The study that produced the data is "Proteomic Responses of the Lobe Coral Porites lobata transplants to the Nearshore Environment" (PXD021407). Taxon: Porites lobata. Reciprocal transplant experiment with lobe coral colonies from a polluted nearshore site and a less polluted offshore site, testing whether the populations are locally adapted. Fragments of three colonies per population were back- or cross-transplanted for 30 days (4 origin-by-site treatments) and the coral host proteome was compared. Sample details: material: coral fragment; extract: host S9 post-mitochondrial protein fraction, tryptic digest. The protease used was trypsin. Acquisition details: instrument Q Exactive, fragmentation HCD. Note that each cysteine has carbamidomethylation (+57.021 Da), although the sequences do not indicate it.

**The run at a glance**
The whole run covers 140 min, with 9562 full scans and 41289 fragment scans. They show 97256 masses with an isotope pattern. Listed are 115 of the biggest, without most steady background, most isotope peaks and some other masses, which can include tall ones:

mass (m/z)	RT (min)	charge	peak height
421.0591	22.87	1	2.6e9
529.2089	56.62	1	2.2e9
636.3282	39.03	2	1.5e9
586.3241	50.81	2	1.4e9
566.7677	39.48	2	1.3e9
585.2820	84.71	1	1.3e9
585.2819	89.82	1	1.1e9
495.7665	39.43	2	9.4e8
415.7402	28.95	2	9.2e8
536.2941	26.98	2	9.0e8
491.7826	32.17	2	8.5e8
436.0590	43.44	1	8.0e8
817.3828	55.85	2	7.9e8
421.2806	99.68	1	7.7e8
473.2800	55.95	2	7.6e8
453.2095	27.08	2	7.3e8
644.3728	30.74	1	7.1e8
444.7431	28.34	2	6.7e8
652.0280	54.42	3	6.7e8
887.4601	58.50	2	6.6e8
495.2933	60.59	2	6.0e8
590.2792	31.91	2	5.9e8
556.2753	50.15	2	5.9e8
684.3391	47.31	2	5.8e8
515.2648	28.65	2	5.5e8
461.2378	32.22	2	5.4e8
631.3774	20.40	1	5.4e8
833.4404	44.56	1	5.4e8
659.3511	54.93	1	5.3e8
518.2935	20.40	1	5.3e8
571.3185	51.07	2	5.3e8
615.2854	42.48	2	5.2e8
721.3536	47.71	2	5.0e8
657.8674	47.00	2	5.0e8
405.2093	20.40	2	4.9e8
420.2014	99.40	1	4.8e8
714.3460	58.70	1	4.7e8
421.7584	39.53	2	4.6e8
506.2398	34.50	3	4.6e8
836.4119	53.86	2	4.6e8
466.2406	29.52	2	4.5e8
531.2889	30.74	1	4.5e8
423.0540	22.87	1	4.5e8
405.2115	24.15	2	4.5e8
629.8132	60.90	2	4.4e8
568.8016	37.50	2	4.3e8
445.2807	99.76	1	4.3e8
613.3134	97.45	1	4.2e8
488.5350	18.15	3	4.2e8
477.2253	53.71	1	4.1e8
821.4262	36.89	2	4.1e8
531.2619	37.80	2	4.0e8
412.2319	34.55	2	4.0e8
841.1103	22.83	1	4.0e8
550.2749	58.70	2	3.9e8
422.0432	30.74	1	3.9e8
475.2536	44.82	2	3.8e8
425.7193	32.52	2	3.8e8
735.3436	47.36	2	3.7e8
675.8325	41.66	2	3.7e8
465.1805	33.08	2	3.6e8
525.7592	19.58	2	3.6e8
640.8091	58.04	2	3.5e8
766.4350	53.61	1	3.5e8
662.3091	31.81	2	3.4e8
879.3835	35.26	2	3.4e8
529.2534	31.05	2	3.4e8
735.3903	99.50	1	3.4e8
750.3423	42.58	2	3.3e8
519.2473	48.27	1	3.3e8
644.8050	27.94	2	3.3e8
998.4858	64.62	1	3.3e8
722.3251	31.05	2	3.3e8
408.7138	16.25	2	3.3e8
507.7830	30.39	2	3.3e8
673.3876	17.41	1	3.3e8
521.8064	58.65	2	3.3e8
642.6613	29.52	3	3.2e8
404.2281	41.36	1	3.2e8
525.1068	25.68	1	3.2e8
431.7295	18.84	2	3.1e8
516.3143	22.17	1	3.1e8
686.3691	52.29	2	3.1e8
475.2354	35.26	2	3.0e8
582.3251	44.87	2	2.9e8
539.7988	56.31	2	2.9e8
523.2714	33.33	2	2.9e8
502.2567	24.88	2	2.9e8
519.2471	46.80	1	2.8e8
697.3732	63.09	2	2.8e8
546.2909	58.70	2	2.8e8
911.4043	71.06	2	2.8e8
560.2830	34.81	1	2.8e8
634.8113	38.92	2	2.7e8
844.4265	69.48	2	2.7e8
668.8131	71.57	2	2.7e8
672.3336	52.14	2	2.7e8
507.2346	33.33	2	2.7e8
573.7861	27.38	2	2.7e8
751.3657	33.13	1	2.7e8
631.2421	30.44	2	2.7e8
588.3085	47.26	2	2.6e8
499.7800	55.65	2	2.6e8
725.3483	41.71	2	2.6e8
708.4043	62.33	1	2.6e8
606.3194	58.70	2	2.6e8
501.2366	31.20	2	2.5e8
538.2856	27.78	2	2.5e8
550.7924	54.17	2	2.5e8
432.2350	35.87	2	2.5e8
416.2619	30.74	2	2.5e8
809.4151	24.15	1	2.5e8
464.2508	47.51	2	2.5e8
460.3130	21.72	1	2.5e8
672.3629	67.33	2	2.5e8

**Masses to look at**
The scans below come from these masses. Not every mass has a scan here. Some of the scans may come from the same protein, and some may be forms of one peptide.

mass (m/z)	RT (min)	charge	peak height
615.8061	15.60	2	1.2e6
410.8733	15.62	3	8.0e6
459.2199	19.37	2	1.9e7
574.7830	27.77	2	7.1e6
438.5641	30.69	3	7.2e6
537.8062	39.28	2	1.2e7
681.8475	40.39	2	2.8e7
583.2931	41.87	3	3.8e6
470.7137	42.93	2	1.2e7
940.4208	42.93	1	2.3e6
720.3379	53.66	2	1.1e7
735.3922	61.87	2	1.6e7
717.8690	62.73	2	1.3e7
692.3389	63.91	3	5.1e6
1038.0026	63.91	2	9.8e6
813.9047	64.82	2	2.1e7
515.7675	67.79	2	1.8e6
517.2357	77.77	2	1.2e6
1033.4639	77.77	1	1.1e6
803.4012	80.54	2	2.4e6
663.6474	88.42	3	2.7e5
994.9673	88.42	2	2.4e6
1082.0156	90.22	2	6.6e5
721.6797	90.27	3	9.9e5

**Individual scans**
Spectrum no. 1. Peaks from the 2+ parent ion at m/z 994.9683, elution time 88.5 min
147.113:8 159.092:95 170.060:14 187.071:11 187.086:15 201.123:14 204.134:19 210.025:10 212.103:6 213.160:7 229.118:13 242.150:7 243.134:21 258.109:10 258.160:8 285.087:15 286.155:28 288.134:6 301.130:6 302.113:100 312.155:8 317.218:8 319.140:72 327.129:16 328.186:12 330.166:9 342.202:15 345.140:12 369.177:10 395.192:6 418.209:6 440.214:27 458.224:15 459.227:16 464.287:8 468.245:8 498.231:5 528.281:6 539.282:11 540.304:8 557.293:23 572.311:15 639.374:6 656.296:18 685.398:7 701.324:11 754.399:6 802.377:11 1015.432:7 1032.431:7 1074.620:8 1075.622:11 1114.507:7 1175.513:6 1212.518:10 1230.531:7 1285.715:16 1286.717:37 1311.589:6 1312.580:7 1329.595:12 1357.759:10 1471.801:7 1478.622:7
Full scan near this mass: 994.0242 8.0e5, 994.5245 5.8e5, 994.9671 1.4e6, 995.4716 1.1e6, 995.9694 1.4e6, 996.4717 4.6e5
Ions assigned:
mz,ion
159.092,immonium W
187.071,b2
201.123,internal SL
213.160,internal LV
229.118,internal EV
243.134,internal LE
258.109,b3
258.160,internal VW-CO
286.155,internal VW
301.130,y2-H2O
302.113,y2-NH3
319.140,y2
327.129,b4-H2O
342.202,internal VLE
345.140,b4
418.209,y3
440.214,b5-H2O
458.224,b5
528.281,internal LEVW
539.282,b6-H2O
540.304,internal PTVLE
557.293,b6
639.374,internal PTVLEV
802.377,b8
1032.431,b10
1212.518,b12-H2O
1230.531,b12
1311.589,b13-H2O
1312.580,b13-NH3
1329.595,b13
Best candidate: DAASLVNMDDPTVLEVWN, probability 99%
Source protein: Alanine--tRNA ligase (PLOB_00031573, A0ABN8P182)

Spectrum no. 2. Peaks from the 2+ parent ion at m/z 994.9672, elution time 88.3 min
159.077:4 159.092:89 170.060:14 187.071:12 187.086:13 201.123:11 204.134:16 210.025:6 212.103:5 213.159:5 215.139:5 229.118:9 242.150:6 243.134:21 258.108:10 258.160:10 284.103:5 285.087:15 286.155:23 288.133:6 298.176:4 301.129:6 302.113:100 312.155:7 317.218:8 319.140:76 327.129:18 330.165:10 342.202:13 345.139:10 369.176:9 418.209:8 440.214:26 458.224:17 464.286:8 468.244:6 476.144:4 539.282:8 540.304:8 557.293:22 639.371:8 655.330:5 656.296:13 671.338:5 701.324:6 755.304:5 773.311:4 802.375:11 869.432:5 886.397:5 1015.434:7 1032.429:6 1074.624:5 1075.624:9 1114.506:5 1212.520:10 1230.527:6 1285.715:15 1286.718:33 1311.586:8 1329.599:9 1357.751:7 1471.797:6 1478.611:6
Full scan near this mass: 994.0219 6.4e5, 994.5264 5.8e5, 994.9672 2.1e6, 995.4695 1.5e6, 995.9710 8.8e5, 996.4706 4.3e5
The same precursor as scan 1 and at about the same time. Recurring here: that scan's b5, b6, b8, b10, b12, b13, y2 and y3.
Ions assigned:
mz,ion
159.077,a2
159.092,immonium W
187.071,b2
201.123,internal SL
213.159,internal LV
215.139,internal LE-CO
229.118,internal EV
243.134,internal LE
258.108,b3
258.160,internal VW-CO
286.155,internal VW
298.176,internal PTV
301.129,y2-H2O
302.113,y2-NH3
319.140,y2
327.129,b4-H2O
342.202,internal VLE
345.139,b4
418.209,y3
440.214,b5-H2O
458.224,b5
476.144,internal NMDD
539.282,b6-H2O
540.304,internal PTVLE
557.293,b6
639.371,internal PTVLEV
671.338,b7
802.375,b8
1032.429,b10
1212.520,b12-H2O
1230.527,b12
1311.586,b13-H2O
1329.599,b13
Best candidate: DAASLVNMDDPTVLEVWN, probability 99%
Source protein: Alanine--tRNA ligase (PLOB_00031573, A0ABN8P182)

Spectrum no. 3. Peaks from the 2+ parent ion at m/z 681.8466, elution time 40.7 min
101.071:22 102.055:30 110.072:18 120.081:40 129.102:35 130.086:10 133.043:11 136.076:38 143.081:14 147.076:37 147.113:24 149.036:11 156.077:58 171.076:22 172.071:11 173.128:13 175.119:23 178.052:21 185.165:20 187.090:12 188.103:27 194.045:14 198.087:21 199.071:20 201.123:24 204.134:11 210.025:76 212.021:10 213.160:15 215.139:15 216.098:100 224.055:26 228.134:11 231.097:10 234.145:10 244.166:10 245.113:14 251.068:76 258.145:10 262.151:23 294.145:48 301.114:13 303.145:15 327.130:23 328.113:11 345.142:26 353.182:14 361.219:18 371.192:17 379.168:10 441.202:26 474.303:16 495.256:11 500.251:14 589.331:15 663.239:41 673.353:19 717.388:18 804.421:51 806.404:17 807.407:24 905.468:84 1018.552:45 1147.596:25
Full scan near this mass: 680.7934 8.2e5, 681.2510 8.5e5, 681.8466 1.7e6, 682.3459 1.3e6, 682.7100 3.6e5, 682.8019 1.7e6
Ions assigned:
mz,ion
101.071,immonium Q
102.055,immonium E
175.119,y1
188.103,a2
198.087,b2-H2O
199.071,b2-NH3
216.098,b2
262.151,y2
327.130,b3-H2O
328.113,b3-NH3
345.142,b3
361.219,y3
441.202,b4-NH3
474.303,y4
589.331,y5
717.388,y6
804.421,y7
905.468,y8
1018.552,y9
1147.596,y10
Best candidate: NTELTSQDIVSR, probability 99%
Source protein: Alanine--tRNA ligase (PLOB_00031573, A0ABN8P182)

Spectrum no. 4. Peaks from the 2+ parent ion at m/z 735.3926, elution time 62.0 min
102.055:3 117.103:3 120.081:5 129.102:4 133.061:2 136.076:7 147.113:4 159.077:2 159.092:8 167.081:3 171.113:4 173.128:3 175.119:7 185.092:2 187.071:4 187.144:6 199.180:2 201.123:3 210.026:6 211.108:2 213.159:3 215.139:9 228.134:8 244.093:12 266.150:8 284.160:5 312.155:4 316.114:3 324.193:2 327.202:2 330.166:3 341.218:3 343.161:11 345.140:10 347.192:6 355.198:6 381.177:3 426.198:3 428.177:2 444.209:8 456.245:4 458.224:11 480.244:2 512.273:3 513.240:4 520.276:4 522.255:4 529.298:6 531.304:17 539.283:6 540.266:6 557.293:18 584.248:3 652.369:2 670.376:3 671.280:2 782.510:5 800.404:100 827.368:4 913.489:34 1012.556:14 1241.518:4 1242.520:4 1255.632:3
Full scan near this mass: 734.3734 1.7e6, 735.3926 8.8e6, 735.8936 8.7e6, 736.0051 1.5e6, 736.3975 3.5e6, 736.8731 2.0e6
Ions assigned:
mz,ion
159.092,immonium W
171.113,internal VA
175.119,y1
187.144,a2
213.159,internal VI
215.139,b2
228.134,internal QV
244.093,internal DQ
312.155,b3-H2O
330.166,b3
341.218,internal QVI
343.161,internal DQV
345.140,internal TDQ
444.209,internal TDQV
456.245,internal DQVI
458.224,b4
529.298,a5
531.304,y4
539.283,b5-H2O
540.266,b5-NH3
557.293,b5
652.369,b6-H2O
670.376,b6
800.404,y7
913.489,y8
1012.556,y9
1255.632,y11
Best candidate: LTDQVIPGDVAWR, probability 99%
Source protein: Alanine--tRNA ligase (PLOB_00031573, A0ABN8P182)

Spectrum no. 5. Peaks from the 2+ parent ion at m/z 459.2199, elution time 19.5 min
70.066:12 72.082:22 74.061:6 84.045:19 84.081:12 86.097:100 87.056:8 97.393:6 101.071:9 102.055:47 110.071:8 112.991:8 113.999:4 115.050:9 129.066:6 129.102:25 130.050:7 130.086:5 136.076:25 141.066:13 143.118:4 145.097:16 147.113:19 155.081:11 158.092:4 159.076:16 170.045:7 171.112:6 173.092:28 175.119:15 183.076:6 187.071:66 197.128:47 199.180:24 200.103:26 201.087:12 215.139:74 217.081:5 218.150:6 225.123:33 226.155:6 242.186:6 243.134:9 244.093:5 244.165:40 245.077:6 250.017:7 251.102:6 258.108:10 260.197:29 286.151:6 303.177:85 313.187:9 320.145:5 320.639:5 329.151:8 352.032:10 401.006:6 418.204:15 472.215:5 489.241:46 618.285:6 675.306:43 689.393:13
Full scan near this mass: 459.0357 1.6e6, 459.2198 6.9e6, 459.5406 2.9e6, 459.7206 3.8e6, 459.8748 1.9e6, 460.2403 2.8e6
Ions assigned:
mz,ion
84.045,immonium E-H2O
86.097,immonium L/I
101.071,immonium Q
102.055,a1
143.118,internal LG-CO
158.092,y1-NH3
159.076,internal GE-CO
171.112,internal LG
173.092,internal EA-CO
175.119,y1
183.076,internal EA-H2O
187.071,internal GE
201.087,internal EA
215.139,a2
225.123,b2-H2O
243.134,b2
244.093,internal DQ
258.108,internal GEA
286.151,y2-NH3
303.177,y2
329.151,y6-H2O++
418.204,y3
472.215,y4-NH3
489.241,y4
618.285,y5
675.306,y6
Best candidate: ELGEADQR, probability 99%
Source protein: Alanine--tRNA ligase (PLOB_00031573, A0ABN8P182)

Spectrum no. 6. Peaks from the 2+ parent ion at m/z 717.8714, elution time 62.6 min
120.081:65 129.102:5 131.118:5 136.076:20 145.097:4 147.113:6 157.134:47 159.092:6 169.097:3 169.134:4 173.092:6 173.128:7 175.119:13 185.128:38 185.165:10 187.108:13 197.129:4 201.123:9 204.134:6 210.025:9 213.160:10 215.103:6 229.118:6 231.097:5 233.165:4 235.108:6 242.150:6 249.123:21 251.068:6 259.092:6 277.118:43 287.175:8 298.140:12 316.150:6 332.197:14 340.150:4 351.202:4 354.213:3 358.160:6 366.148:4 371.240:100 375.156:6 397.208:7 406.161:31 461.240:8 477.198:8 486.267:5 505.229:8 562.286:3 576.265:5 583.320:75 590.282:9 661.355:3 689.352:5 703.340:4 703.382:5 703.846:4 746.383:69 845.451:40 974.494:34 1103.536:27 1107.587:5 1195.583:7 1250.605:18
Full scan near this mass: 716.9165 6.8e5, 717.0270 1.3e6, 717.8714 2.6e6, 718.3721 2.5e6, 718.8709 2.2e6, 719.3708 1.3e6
Ions assigned:
mz,ion
120.081,immonium F
136.076,immonium Y
157.134,a2
169.134,internal PV-CO
175.119,y1
185.128,b2
197.129,internal PV
201.123,internal EV-CO
229.118,internal EV
231.097,internal EE-CO
249.123,internal FE-CO
259.092,internal EE
277.118,internal FE
332.197,b3
340.150,internal EEV-H2O
354.213,y3-NH3
358.160,internal EEV
371.240,y3
406.161,internal FEE
461.240,b4
486.267,y4
505.229,internal FEEV
562.286,a5
583.320,y5
590.282,b5
661.355,a6
689.352,b6
746.383,y6
845.451,y7
974.494,y8
1103.536,y9
1250.605,y10
Best candidate: AIFEEVYPDPVR, probability 90%
Source protein: Alanine--tRNA ligase (PLOB_00031573, A0ABN8P182)

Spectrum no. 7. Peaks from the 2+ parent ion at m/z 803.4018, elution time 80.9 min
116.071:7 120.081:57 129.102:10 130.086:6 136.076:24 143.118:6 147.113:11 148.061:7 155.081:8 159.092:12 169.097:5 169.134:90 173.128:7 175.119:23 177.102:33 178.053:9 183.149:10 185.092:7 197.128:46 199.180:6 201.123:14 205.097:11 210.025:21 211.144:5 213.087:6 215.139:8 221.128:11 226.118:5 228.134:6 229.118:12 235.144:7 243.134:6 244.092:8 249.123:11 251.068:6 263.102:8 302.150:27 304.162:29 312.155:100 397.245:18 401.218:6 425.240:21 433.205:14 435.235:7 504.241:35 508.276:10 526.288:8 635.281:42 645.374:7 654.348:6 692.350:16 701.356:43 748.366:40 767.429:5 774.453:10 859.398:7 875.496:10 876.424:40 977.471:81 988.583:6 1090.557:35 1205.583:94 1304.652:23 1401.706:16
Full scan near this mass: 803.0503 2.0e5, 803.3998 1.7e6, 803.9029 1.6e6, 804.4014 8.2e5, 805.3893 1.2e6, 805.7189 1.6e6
Ions assigned:
mz,ion
120.081,immonium F
169.134,internal PV-CO
175.119,y1
177.102,a2
197.128,internal PV
201.123,internal DL-CO
205.097,b2
215.139,internal LT
229.118,internal DL
302.150,b3
304.162,y2
312.155,internal PVD
401.218,b4
425.240,internal PVDL
433.205,y3
504.241,y4
526.288,internal PVDLT
635.281,y5
654.348,internal PVDLTQ
692.350,y12-H2O++
701.356,y12++
748.366,y6
859.398,y7-NH3
876.424,y7
977.471,y8
1090.557,y9
1205.583,y10
1304.652,y11
1401.706,y12
Best candidate: GFPVDLTQLMAEER, probability 99%
Source protein: Alanine--tRNA ligase (PLOB_00031573, A0ABN8P182)

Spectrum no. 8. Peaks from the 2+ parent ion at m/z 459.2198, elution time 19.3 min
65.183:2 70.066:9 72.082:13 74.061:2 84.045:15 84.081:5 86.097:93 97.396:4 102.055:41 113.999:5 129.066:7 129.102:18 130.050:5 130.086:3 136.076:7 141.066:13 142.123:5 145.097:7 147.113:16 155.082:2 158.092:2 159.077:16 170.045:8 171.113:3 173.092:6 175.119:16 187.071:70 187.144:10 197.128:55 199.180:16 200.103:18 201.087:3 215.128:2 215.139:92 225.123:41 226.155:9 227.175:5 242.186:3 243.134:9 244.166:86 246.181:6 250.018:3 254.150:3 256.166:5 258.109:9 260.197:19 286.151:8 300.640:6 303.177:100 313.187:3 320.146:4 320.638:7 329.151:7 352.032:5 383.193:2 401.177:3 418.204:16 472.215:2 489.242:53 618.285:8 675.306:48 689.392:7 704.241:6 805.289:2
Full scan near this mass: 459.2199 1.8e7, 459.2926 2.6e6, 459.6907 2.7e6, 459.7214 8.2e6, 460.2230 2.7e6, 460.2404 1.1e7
Same precursor as scan 5 and at about the same time. Shared peaks include that scan's b2, y1, y2, y3, y4, y5 and y6.
Ions assigned:
mz,ion
84.045,immonium E-H2O
86.097,immonium L/I
102.055,a1
158.092,y1-NH3
159.077,internal GE-CO
171.113,internal LG
173.092,internal EA-CO
175.119,y1
187.071,internal GE
201.087,internal EA
215.139,a2
225.123,b2-H2O
243.134,b2
258.109,internal GEA
286.151,y2-NH3
300.640,y5-H2O++
303.177,y2
329.151,y6-H2O++
401.177,y3-NH3
418.204,y3
472.215,y4-NH3
489.242,y4
618.285,y5
675.306,y6
Best candidate: ELGEADQR, probability 99%
Source protein: Alanine--tRNA ligase (PLOB_00031573, A0ABN8P182)

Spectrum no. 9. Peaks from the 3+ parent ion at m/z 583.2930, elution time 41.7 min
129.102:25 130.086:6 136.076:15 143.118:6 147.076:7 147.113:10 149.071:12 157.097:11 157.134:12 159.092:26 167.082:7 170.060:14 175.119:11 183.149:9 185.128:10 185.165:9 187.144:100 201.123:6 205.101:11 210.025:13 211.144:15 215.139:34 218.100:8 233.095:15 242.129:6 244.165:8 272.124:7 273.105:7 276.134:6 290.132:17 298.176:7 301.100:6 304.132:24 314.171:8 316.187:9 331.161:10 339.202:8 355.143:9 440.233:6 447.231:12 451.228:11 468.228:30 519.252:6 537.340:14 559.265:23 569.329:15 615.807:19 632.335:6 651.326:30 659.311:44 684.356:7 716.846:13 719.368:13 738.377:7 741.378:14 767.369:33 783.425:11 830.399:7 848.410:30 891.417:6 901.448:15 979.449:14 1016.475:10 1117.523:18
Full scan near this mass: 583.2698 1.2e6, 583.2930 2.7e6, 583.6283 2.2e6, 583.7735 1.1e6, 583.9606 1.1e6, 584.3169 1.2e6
Ions assigned:
mz,ion
157.134,internal AI-CO
175.119,y1
185.128,internal AI
187.144,a2
205.101,internal TM-CO
215.139,b2
233.095,internal TM
298.176,b3-H2O
304.132,internal TMA
316.187,b3
447.231,b4
451.228,y9++
559.265,y11++
615.807,y12++
651.326,b13++
659.311,y6
716.846,y14++
767.369,y15++
901.448,y9
1016.475,y10
1117.523,y11
Best candidate: TLTMAITDGGKPDNTGR, probability 99%
Source protein: Alanine--tRNA ligase (PLOB_00031573, A0ABN8P182)

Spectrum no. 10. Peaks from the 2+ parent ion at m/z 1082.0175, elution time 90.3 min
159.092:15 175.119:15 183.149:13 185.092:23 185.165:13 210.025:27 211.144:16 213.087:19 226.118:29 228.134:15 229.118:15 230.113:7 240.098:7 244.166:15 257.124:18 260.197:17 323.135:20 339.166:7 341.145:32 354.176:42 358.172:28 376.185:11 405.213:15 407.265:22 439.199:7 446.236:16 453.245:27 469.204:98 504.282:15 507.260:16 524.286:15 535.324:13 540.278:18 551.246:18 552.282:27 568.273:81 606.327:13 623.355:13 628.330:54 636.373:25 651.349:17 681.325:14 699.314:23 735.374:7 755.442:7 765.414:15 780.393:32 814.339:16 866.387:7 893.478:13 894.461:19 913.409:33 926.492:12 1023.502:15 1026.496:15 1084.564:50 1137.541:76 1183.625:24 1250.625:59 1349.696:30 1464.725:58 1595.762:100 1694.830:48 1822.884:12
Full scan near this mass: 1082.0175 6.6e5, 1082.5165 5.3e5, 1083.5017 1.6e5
Ions assigned:
mz,ion
185.092,a2
213.087,b2
226.118,internal PQ
228.134,internal QV
230.113,internal TQ
257.124,internal QQ
260.197,y2
323.135,b3-H2O
341.145,b3
354.176,internal PQQ
407.265,y3
453.245,internal PQQV
469.204,b4
535.324,y4
540.278,a5
551.246,b5-NH3
568.273,b5
636.373,y5
699.314,b6
765.414,y6
814.339,b7
894.461,y7
913.409,b8
1023.502,y8
1026.496,b9
1137.541,y9
1250.625,y10
1349.696,y11
1464.725,y12
1595.762,y13
1694.830,y14
1822.884,y15
Best candidate: DPQQVMDVINEEETQFLK, probability 99%
Source protein: Alanine--tRNA ligase (PLOB_00031573, A0ABN8P182)

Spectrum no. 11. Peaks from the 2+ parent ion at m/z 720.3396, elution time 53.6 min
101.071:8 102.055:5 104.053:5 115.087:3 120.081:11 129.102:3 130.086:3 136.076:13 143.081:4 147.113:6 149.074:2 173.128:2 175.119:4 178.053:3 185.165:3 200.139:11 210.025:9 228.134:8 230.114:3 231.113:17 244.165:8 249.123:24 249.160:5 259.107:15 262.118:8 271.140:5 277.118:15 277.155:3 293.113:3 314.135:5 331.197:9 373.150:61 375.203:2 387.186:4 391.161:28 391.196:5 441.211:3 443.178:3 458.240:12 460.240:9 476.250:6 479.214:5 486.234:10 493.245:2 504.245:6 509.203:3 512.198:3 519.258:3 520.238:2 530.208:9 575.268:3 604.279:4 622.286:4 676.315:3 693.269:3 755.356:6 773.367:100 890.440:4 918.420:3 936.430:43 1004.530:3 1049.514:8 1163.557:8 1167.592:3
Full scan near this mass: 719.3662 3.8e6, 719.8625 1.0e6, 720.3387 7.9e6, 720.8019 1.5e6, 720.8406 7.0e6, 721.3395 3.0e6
Ions assigned:
mz,ion
102.055,a1
120.081,immonium F
129.102,y1-H2O
130.086,y1-NH3
136.076,immonium Y
147.113,y1
200.139,internal NL-CO
228.134,internal NL
244.165,y2
249.123,a2
249.160,internal LY-CO
259.107,b2-H2O
262.118,internal FN
277.118,b2
277.155,internal LY
314.135,internal PTD
331.197,y3
373.150,b3-H2O
375.203,internal FNL
387.186,y7++
391.161,b3
391.196,internal NLY
443.178,internal PTDE
460.240,y4
476.250,a4
486.234,b4-H2O
504.245,b4
530.208,internal PTDES
575.268,y5
676.315,y6
755.356,y7-H2O
773.367,y7
918.420,y8-H2O
936.430,y8
1049.514,y9
1163.557,y10
Best candidate: EFNLYPTDESPK, probability 99%
Source protein: Alanine--tRNA ligase (PLOB_00031573, A0ABN8P182)

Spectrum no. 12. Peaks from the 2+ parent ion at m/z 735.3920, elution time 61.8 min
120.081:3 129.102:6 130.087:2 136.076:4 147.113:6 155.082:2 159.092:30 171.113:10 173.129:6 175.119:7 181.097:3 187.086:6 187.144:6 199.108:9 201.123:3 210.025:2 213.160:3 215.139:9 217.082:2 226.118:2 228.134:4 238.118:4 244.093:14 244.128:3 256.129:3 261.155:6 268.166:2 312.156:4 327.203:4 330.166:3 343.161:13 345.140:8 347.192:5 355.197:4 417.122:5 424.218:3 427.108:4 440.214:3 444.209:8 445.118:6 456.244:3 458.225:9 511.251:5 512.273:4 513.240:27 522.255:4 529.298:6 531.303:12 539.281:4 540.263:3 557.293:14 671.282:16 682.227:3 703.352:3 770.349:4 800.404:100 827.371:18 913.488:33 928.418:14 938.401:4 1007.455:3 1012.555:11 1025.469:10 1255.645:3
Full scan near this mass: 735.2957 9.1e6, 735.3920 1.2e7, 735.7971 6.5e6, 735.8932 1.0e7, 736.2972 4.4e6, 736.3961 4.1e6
The same precursor as scan 4 and at about the same time. The peaks in common include that scan's b4, b5, y1, y4, y7, y8, y9 and y11.
Ions assigned:
mz,ion
155.082,internal PG
159.092,immonium W
171.113,internal VA
175.119,y1
187.144,a2
213.160,internal VI
215.139,b2
217.082,internal TD
228.134,internal QV
244.093,internal DQ
268.166,internal IPG
312.156,b3-H2O
330.166,b3
343.161,internal DQV
345.140,internal TDQ
440.214,b4-H2O
444.209,internal TDQV
456.244,internal DQVI
458.225,b4
529.298,a5
531.303,y4
539.281,b5-H2O
540.263,b5-NH3
557.293,b5
703.352,y6
800.404,y7
913.488,y8
1012.555,y9
1255.645,y11
Best candidate: LTDQVIPGDVAWR, probability 99%
Source protein: Alanine--tRNA ligase (PLOB_00031573, A0ABN8P182)

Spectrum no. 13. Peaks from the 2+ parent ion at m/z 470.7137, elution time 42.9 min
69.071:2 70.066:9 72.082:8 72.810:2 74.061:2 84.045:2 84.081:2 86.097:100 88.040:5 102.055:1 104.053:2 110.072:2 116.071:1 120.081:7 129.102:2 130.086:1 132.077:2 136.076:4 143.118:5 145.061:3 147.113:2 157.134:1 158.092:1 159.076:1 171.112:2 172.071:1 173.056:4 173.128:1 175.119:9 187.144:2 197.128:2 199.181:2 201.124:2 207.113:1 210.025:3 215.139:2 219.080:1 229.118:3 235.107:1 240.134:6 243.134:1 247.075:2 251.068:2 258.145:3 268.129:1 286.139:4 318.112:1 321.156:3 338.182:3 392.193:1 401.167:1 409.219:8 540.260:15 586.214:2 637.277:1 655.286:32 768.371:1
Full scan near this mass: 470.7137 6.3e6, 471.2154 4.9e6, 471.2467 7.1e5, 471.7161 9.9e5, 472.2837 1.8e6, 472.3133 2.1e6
Ions assigned:
mz,ion
86.097,immonium L/I
88.040,a1
104.053,immonium M
136.076,immonium Y
143.118,internal GI-CO
145.061,a2
158.092,y1-NH3
171.112,internal GI
173.056,b2
175.119,y1
201.124,internal ID-CO
207.113,internal AY-CO
219.080,internal DM-CO
229.118,internal ID
235.107,internal AY
247.075,internal DM
258.145,a3
268.129,b3-H2O
286.139,b3
318.112,internal DMA
321.156,y2-NH3
338.182,y2
392.193,y3-NH3
401.167,b4
409.219,y3
540.260,y4
637.277,y5-H2O
655.286,y5
768.371,y6
Best candidate: DGIDMAYR, probability 99%
Source protein: Alanine--tRNA ligase (PLOB_00031573, A0ABN8P182)

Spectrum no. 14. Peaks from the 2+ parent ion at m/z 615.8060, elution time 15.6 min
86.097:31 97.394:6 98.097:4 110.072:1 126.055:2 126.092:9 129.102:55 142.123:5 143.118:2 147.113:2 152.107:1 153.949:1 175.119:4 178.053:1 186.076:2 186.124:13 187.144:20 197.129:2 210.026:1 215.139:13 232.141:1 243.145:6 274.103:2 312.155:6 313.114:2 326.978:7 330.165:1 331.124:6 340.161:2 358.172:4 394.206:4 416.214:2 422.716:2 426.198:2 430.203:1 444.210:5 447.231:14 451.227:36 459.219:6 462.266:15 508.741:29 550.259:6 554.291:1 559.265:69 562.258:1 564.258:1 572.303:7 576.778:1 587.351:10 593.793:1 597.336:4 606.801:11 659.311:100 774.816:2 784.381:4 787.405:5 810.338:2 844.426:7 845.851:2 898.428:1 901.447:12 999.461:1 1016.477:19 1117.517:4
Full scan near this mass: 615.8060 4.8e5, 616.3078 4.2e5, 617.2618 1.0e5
Relative to scan 9, this peptide measures about 517.26 Da lighter. The peaks in common include that scan's y1, y6, y9, y9++, y10, y11 and y11++. Shifted by that mass, divided by the ion's charge: scan 9's y15++ to 508.741 (y10++ here).
Ions assigned:
mz,ion
86.097,immonium L/I
175.119,y1
186.124,internal GK
187.144,a2
197.129,b2-H2O
215.139,b2
232.141,y2
243.145,internal GGK
274.103,internal TDG
312.155,b3-H2O
313.114,internal DNT-H2O
330.165,b3
331.124,internal DNT
358.172,internal DGGK
394.206,y7++
416.214,a5
422.716,y8++
426.198,b5-H2O
430.203,y4-NH3
444.210,b5
447.231,y4
451.227,y9++
508.741,y10++
550.259,y11-H2O++
554.291,b6-H2O
559.265,y11++
562.258,y5
572.303,b6
606.801,precursor-H2O++
659.311,y6
784.381,b8
787.405,y7
844.426,y8
898.428,b9
901.447,y9
1016.477,y10
1117.517,y11
Best candidate: ITDGGKPDNTGR, probability 99%
Source protein: Alanine--tRNA ligase (PLOB_00031573, A0ABN8P182)

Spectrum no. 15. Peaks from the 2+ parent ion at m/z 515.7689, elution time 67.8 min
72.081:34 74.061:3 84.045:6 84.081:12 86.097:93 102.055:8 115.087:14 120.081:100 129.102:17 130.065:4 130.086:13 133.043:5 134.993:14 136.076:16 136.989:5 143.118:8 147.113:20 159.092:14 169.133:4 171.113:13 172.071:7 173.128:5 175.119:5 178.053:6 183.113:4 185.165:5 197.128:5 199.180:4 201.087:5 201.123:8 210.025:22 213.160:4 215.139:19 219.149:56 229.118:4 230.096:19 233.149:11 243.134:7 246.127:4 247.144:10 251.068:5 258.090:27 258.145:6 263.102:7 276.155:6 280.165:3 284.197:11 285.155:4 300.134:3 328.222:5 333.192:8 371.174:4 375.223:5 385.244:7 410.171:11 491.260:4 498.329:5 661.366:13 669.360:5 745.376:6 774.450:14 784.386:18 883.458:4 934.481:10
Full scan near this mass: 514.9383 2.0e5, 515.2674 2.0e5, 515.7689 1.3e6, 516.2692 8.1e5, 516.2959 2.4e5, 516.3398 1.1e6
Ions assigned:
mz,ion
72.081,immonium V
84.045,immonium E-H2O
84.081,immonium K-NH3
102.055,immonium E
120.081,immonium F
129.102,y1-H2O
130.086,y1-NH3
147.113,y1
219.149,a2
247.144,b2
258.145,y2-H2O
276.155,y2
375.223,y3
410.171,internal DFF
669.360,y5
784.386,y6
883.458,y7
Best candidate: FVDFFVEK, probability 90%
Source protein: Alanine--tRNA ligase (PLOB_00031573, A0ABN8P182)

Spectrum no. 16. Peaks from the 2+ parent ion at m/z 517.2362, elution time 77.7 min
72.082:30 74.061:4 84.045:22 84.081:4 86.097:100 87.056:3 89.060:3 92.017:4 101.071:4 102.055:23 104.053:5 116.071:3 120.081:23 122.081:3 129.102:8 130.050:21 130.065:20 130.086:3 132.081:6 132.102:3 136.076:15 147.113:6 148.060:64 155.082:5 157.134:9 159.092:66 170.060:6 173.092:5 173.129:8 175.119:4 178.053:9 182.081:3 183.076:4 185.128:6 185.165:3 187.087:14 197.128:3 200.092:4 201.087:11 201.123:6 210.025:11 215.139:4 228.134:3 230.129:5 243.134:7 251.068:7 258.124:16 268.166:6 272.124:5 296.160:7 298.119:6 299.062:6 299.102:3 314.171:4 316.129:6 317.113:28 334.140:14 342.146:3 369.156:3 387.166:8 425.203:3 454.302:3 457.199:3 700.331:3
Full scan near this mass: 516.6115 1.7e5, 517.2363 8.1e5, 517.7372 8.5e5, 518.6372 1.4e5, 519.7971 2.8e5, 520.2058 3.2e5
Ions assigned:
mz,ion
84.045,immonium E-H2O
86.097,immonium L/I
102.055,a1
130.050,y1-H2O
148.060,y1
157.134,internal AI-CO
159.092,immonium W
173.092,a2
183.076,b2-H2O
185.128,internal AI
201.087,b2
215.139,internal IE-CO
230.129,internal WA-CO
243.134,internal IE
258.124,internal WA
296.160,b3-H2O
314.171,b3
316.129,y2-H2O
334.140,y2
387.166,y3-H2O
425.203,b4-H2O
700.331,b6
Best candidate: EAIEWAWE, probability 95%
Source protein: Alanine--tRNA ligase (PLOB_00031573, A0ABN8P182)

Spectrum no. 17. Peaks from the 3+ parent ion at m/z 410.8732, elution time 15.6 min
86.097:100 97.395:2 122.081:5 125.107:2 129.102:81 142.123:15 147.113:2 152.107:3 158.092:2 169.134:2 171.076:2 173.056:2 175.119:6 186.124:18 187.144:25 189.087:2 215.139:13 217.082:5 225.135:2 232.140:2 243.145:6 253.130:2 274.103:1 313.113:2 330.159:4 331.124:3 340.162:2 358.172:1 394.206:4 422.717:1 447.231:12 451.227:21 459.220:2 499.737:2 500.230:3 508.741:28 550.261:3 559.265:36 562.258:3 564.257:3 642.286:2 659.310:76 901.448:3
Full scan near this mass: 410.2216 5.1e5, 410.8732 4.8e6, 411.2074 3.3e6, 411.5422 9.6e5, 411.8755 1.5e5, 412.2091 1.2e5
Same neutral mass as scan 14, in a different charge state and at about the same time. Shared peaks include scan 14's y5, y6, y7++, y8++, y9, y9++, y10++ and y11++.
Ions assigned:
mz,ion
86.097,immonium L/I
158.092,y1-NH3
173.056,internal DG
175.119,y1
186.124,internal GK
187.144,a2
189.087,internal TD-CO
215.139,b2
217.082,internal TD
232.140,y2
243.145,internal GGK
274.103,internal TDG
313.113,internal DNT-H2O
330.159,y6++
331.124,internal DNT
358.172,internal DGGK
394.206,y7++
422.717,y8++
447.231,y4
451.227,y9++
499.737,y10-H2O++
500.230,y10-NH3++
508.741,y10++
550.261,y11-H2O++
559.265,y11++
562.258,y5
642.286,y6-NH3
659.310,y6
901.448,y9
Best candidate: ITDGGKPDNTGR, probability 99%
Source protein: Alanine--tRNA ligase (PLOB_00031573, A0ABN8P182)

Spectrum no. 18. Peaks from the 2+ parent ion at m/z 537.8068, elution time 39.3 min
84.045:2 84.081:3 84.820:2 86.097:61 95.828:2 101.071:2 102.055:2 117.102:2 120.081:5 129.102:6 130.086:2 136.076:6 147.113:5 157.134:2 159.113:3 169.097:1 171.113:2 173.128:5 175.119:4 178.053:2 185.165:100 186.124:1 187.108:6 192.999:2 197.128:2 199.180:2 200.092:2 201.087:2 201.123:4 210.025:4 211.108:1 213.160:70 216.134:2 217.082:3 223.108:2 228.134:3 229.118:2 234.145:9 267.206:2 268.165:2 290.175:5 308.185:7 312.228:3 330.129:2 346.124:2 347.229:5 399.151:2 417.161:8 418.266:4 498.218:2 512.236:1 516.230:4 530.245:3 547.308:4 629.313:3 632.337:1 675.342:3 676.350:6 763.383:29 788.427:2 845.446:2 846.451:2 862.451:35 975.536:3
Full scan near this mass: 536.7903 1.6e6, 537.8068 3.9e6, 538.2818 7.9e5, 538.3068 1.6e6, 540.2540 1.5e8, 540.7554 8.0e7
Ions assigned:
mz,ion
84.045,immonium E-H2O
84.081,immonium K-NH3
86.097,immonium L/I
102.055,immonium E
129.102,y1-H2O
130.086,y1-NH3
147.113,y1
159.113,internal VS-CO
169.097,internal VS-H2O
173.128,internal IS-CO
185.165,a2
187.108,internal VS
201.087,internal EA
201.123,internal IS
213.160,b2
216.134,y2-H2O
217.082,internal SE
234.145,y2
312.228,b3
330.129,internal EEA
346.124,internal SEE
347.229,y3
417.161,internal SEEA
418.266,y4
547.308,y5
676.350,y6
763.383,y7
862.451,y8
975.536,y9
Best candidate: VLVSEEAISK, probability 99%
Source protein: Alanine--tRNA ligase (PLOB_00031573, A0ABN8P182)

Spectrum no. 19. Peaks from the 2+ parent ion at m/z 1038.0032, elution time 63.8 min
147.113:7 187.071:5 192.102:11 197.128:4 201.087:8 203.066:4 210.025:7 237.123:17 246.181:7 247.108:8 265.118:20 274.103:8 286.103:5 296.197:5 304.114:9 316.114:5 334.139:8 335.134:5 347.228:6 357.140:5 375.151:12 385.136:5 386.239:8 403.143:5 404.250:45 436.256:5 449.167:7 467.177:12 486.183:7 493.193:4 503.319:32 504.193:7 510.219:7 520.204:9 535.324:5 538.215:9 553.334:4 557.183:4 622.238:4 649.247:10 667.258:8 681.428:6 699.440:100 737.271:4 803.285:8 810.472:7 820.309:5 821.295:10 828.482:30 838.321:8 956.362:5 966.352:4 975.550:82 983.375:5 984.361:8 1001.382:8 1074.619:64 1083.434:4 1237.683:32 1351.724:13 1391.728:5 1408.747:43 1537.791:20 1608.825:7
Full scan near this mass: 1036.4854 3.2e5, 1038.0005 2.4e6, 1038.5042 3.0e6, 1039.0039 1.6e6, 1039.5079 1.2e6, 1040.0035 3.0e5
Ions assigned:
mz,ion
147.113,y1
187.071,internal DA
197.128,internal PV
201.087,internal AQ(deam)
203.066,internal SD
237.123,a2
246.181,y2
247.108,b2-H2O
265.118,b2
274.103,internal SDA
286.103,internal TSD-H2O
296.197,internal PVV
304.114,internal TSD
316.114,internal DAQ(deam)
334.139,b3-H2O
335.134,internal GNY
347.228,y3
375.151,internal TSDA
386.239,y4-H2O
403.143,internal SDAQ(deam)
404.250,y4
449.167,b4-H2O
467.177,b4
503.319,y5
510.219,a5
520.204,b5-H2O
538.215,b5
553.334,internal PVVGTV
649.247,b6-H2O
667.258,b6
681.428,y7-H2O
699.440,y7
810.472,y8-H2O
820.309,b8-H2O
821.295,b8-NH3
828.482,y8
838.321,b8
975.550,y9
983.375,b9-H2O
984.361,b9-NH3
1001.382,b9
1074.619,y10
1083.434,b10-NH3
1237.683,y11
1351.724,y12
1391.728,y13-NH3
1408.747,y13
1537.791,y14
1608.825,y15
Best candidate: YTSDAQ(deam)GNYVFEPVVGTVK, probability 99%
Source protein: Alanine--tRNA ligase (PLOB_00031573, A0ABN8P182)

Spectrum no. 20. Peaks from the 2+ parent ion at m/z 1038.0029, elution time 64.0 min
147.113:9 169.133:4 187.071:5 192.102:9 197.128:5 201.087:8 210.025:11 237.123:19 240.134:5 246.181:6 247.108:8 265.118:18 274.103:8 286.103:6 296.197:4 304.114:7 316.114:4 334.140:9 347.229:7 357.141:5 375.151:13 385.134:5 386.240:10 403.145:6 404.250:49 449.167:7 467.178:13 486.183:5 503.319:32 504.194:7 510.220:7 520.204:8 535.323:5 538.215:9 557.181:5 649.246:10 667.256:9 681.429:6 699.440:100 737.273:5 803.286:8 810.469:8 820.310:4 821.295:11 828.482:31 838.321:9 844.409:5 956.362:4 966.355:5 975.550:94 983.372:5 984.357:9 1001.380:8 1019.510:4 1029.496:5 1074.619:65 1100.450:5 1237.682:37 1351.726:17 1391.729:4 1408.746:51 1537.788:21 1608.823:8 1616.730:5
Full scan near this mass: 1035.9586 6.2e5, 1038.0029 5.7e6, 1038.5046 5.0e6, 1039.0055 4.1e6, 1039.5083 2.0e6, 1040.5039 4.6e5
The same precursor as scan 19 and at about the same time. Recurring here: scan 19's y8, y9, y10, y11, y12, y13, y14 and y15.
Ions assigned:
mz,ion
147.113,y1
169.133,internal PV-CO
187.071,internal DA
197.128,internal PV
201.087,internal AQ(deam)
237.123,a2
246.181,y2
247.108,b2-H2O
265.118,b2
274.103,internal SDA
286.103,internal TSD-H2O
296.197,internal PVV
304.114,internal TSD
316.114,internal DAQ(deam)
334.140,b3-H2O
347.229,y3
375.151,internal TSDA
386.240,y4-H2O
403.145,internal SDAQ(deam)
404.250,y4
449.167,b4-H2O
467.178,b4
503.319,y5
510.220,a5
520.204,b5-H2O
538.215,b5
649.246,b6-H2O
667.256,b6
681.429,y7-H2O
699.440,y7
810.469,y8-H2O
820.310,b8-H2O
821.295,b8-NH3
828.482,y8
838.321,b8
975.550,y9
983.372,b9-H2O
984.357,b9-NH3
1001.380,b9
1029.496,precursor-NH3++
1074.619,y10
1100.450,b10
1237.682,y11
1351.726,y12
1391.729,y13-NH3
1408.746,y13
1537.788,y14
1608.823,y15
Best candidate: YTSDAQ(deam)GNYVFEPVVGTVK, probability 99%
Source protein: Alanine--tRNA ligase (PLOB_00031573, A0ABN8P182)

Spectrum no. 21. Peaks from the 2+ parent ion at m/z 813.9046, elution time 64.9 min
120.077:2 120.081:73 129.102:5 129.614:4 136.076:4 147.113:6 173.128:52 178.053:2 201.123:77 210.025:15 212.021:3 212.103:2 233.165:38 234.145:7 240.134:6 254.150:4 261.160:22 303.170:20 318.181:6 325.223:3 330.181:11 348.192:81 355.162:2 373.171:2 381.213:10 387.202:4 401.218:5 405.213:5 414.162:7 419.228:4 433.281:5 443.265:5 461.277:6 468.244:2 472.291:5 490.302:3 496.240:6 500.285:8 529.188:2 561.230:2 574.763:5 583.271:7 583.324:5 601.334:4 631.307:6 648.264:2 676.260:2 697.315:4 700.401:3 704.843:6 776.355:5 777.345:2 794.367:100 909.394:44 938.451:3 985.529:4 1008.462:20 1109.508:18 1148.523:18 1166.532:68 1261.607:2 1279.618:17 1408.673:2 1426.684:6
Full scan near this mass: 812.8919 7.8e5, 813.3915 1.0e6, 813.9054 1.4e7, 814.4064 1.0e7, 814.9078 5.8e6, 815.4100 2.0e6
Ions assigned:
mz,ion
120.081,immonium F
129.102,y1-H2O
147.113,y1
173.128,a2
201.123,b2
212.103,internal PN
233.165,internal IF-CO
234.145,y2
261.160,internal IF
318.181,internal FLG
330.181,b3-H2O
348.192,b3
373.171,internal GTVD
381.213,y3
414.162,internal DPNS
419.228,internal FLGT
433.281,a4
443.265,b4-H2O
461.277,b4
496.240,y4
500.285,b5-H2O
561.230,internal PNSDF
574.763,y11-H2O++
583.271,y5
601.334,b6-H2O
631.307,y12-H2O++
648.264,internal PNSDFS
697.315,y6
700.401,b7-H2O
704.843,y13-H2O++
776.355,y7-H2O
777.345,y7-NH3
794.367,y7
909.394,y8
1008.462,y9
1109.508,y10
1148.523,y11-H2O
1166.532,y11
1261.607,y12-H2O
1279.618,y12
1408.673,y13-H2O
1426.684,y13
Best candidate: SIFLGTVDPNSDFSK, probability 99%
Source protein: Alanine--tRNA ligase (PLOB_00031573, A0ABN8P182)

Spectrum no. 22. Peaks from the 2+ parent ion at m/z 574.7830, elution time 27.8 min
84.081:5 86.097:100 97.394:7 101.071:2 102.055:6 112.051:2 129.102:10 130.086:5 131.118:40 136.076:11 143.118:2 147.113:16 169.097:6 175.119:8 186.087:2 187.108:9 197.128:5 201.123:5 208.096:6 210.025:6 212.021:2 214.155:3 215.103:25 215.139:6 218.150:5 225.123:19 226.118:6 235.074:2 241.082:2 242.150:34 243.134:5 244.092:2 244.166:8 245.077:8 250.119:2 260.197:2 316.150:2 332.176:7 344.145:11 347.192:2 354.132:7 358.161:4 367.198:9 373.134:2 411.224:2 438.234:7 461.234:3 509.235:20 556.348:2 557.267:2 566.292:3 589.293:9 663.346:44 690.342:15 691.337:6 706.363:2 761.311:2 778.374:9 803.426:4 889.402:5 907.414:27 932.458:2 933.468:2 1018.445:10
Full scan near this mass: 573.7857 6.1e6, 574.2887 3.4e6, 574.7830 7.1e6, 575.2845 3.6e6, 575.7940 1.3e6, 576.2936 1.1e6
Ions assigned:
mz,ion
84.081,immonium K-NH3
86.097,immonium L/I
101.071,immonium Q
102.055,immonium E
129.102,y1-H2O
130.086,y1-NH3
136.076,immonium Y
147.113,y1
214.155,a2
225.123,b2-NH3
226.118,internal PQ
242.150,b2
245.077,internal ED
332.176,y6++
367.198,y3
373.134,internal QED
438.234,y4
509.235,y9-H2O++
566.292,y5
663.346,y6
778.374,y7
889.402,y8-H2O
907.414,y8
1018.445,y9-NH3
Best candidate: LQEDPQAGYK, probability 99%
Source protein: Alanine--tRNA ligase (PLOB_00031573, A0ABN8P182)

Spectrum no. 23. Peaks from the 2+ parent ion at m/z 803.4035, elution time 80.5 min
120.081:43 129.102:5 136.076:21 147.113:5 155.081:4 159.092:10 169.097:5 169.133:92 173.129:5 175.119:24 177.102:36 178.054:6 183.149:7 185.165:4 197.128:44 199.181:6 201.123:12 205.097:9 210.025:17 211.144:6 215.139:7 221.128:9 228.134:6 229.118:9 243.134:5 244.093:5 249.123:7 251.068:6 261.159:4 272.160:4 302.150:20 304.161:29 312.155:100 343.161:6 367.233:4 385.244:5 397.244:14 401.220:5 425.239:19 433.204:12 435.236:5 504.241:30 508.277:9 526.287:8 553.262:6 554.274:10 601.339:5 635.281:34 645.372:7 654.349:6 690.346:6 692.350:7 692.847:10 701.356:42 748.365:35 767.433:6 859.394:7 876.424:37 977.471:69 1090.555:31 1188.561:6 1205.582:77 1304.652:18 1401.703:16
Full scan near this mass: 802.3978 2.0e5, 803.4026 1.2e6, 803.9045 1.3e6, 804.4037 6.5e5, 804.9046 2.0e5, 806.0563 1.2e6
The same precursor as scan 7 and at about the same time. Recurring here: that scan's y6, y7, y8, y9, y10, y11, y12 and y12++.
Ions assigned:
mz,ion
120.081,immonium F
169.133,internal PV-CO
175.119,y1
177.102,a2
197.128,internal PV
201.123,internal DL-CO
205.097,b2
215.139,internal LT
229.118,internal DL
302.150,b3
304.161,y2
312.155,internal PVD
401.220,b4
425.239,internal PVDL
433.204,y3
504.241,y4
526.287,internal PVDLT
635.281,y5
654.349,internal PVDLTQ
692.350,y12-H2O++
692.847,y12-NH3++
701.356,y12++
748.365,y6
859.394,y7-NH3
876.424,y7
977.471,y8
1090.555,y9
1188.561,y10-NH3
1205.582,y10
1304.652,y11
1401.703,y12
Best candidate: GFPVDLTQLMAEER, probability 99%
Source protein: Alanine--tRNA ligase (PLOB_00031573, A0ABN8P182)

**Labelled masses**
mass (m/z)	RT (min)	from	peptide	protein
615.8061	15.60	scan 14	ITDGGKPDNTGR	Alanine--tRNA ligase (A0ABN8P182)
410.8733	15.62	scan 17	ITDGGKPDNTGR	Alanine--tRNA ligase (A0ABN8P182)
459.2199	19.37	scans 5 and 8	ELGEADQR	Alanine--tRNA ligase (A0ABN8P182)
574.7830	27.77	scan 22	LQEDPQAGYK	Alanine--tRNA ligase (A0ABN8P182)
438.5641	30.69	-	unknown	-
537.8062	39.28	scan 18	VLVSEEAISK	Alanine--tRNA ligase (A0ABN8P182)
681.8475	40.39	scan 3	NTELTSQDIVSR	Alanine--tRNA ligase (A0ABN8P182)
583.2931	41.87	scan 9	TLTMAITDGGKPDNTGR	Alanine--tRNA ligase (A0ABN8P182)
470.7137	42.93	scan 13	DGIDMAYR	Alanine--tRNA ligase (A0ABN8P182)
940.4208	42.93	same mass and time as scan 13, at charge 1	DGIDMAYR	Alanine--tRNA ligase (A0ABN8P182)
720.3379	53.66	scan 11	EFNLYPTDESPK	Alanine--tRNA ligase (A0ABN8P182)
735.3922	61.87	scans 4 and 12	LTDQVIPGDVAWR	Alanine--tRNA ligase (A0ABN8P182)
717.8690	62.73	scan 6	AIFEEVYPDPVR	Alanine--tRNA ligase (A0ABN8P182)
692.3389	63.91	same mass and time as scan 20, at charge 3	YTSDAQ(deam)GNYVFEPVVGTVK	Alanine--tRNA ligase (A0ABN8P182)
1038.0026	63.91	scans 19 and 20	YTSDAQ(deam)GNYVFEPVVGTVK	Alanine--tRNA ligase (A0ABN8P182)
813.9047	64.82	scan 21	SIFLGTVDPNSDFSK	Alanine--tRNA ligase (A0ABN8P182)
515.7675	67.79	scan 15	FVDFFVEK	Alanine--tRNA ligase (A0ABN8P182)
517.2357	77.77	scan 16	EAIEWAWE	Alanine--tRNA ligase (A0ABN8P182)
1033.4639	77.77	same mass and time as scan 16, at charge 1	EAIEWAWE	Alanine--tRNA ligase (A0ABN8P182)
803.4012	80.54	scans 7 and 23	GFPVDLTQLMAEER	Alanine--tRNA ligase (A0ABN8P182)
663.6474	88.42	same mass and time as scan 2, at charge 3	DAASLVNMDDPTVLEVWN	Alanine--tRNA ligase (A0ABN8P182)
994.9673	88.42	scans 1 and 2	DAASLVNMDDPTVLEVWN	Alanine--tRNA ligase (A0ABN8P182)
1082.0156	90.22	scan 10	DPQQVMDVINEEETQFLK	Alanine--tRNA ligase (A0ABN8P182)
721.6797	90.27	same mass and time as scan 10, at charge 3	DPQQVMDVINEEETQFLK	Alanine--tRNA ligase (A0ABN8P182)

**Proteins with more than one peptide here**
- Scans 1, 2, 3, 4, 5, 6, 7, 8, 9, 10, 11, 12, 13, 14, 15, 16, 17, 18, 19, 20, 21, 22 and 23: 17 peptides of Alanine--tRNA ligase (PLOB_00031573, A0ABN8P182). These scans cover residues 48-55, 86-100, 148-155, 232-249, 322-329, 337-353, 399-416, 432-444, 450-463, 507-518, 521-539, 647-654, 680-691, 713-724, 735-744 and 765-774 of its 994 residues.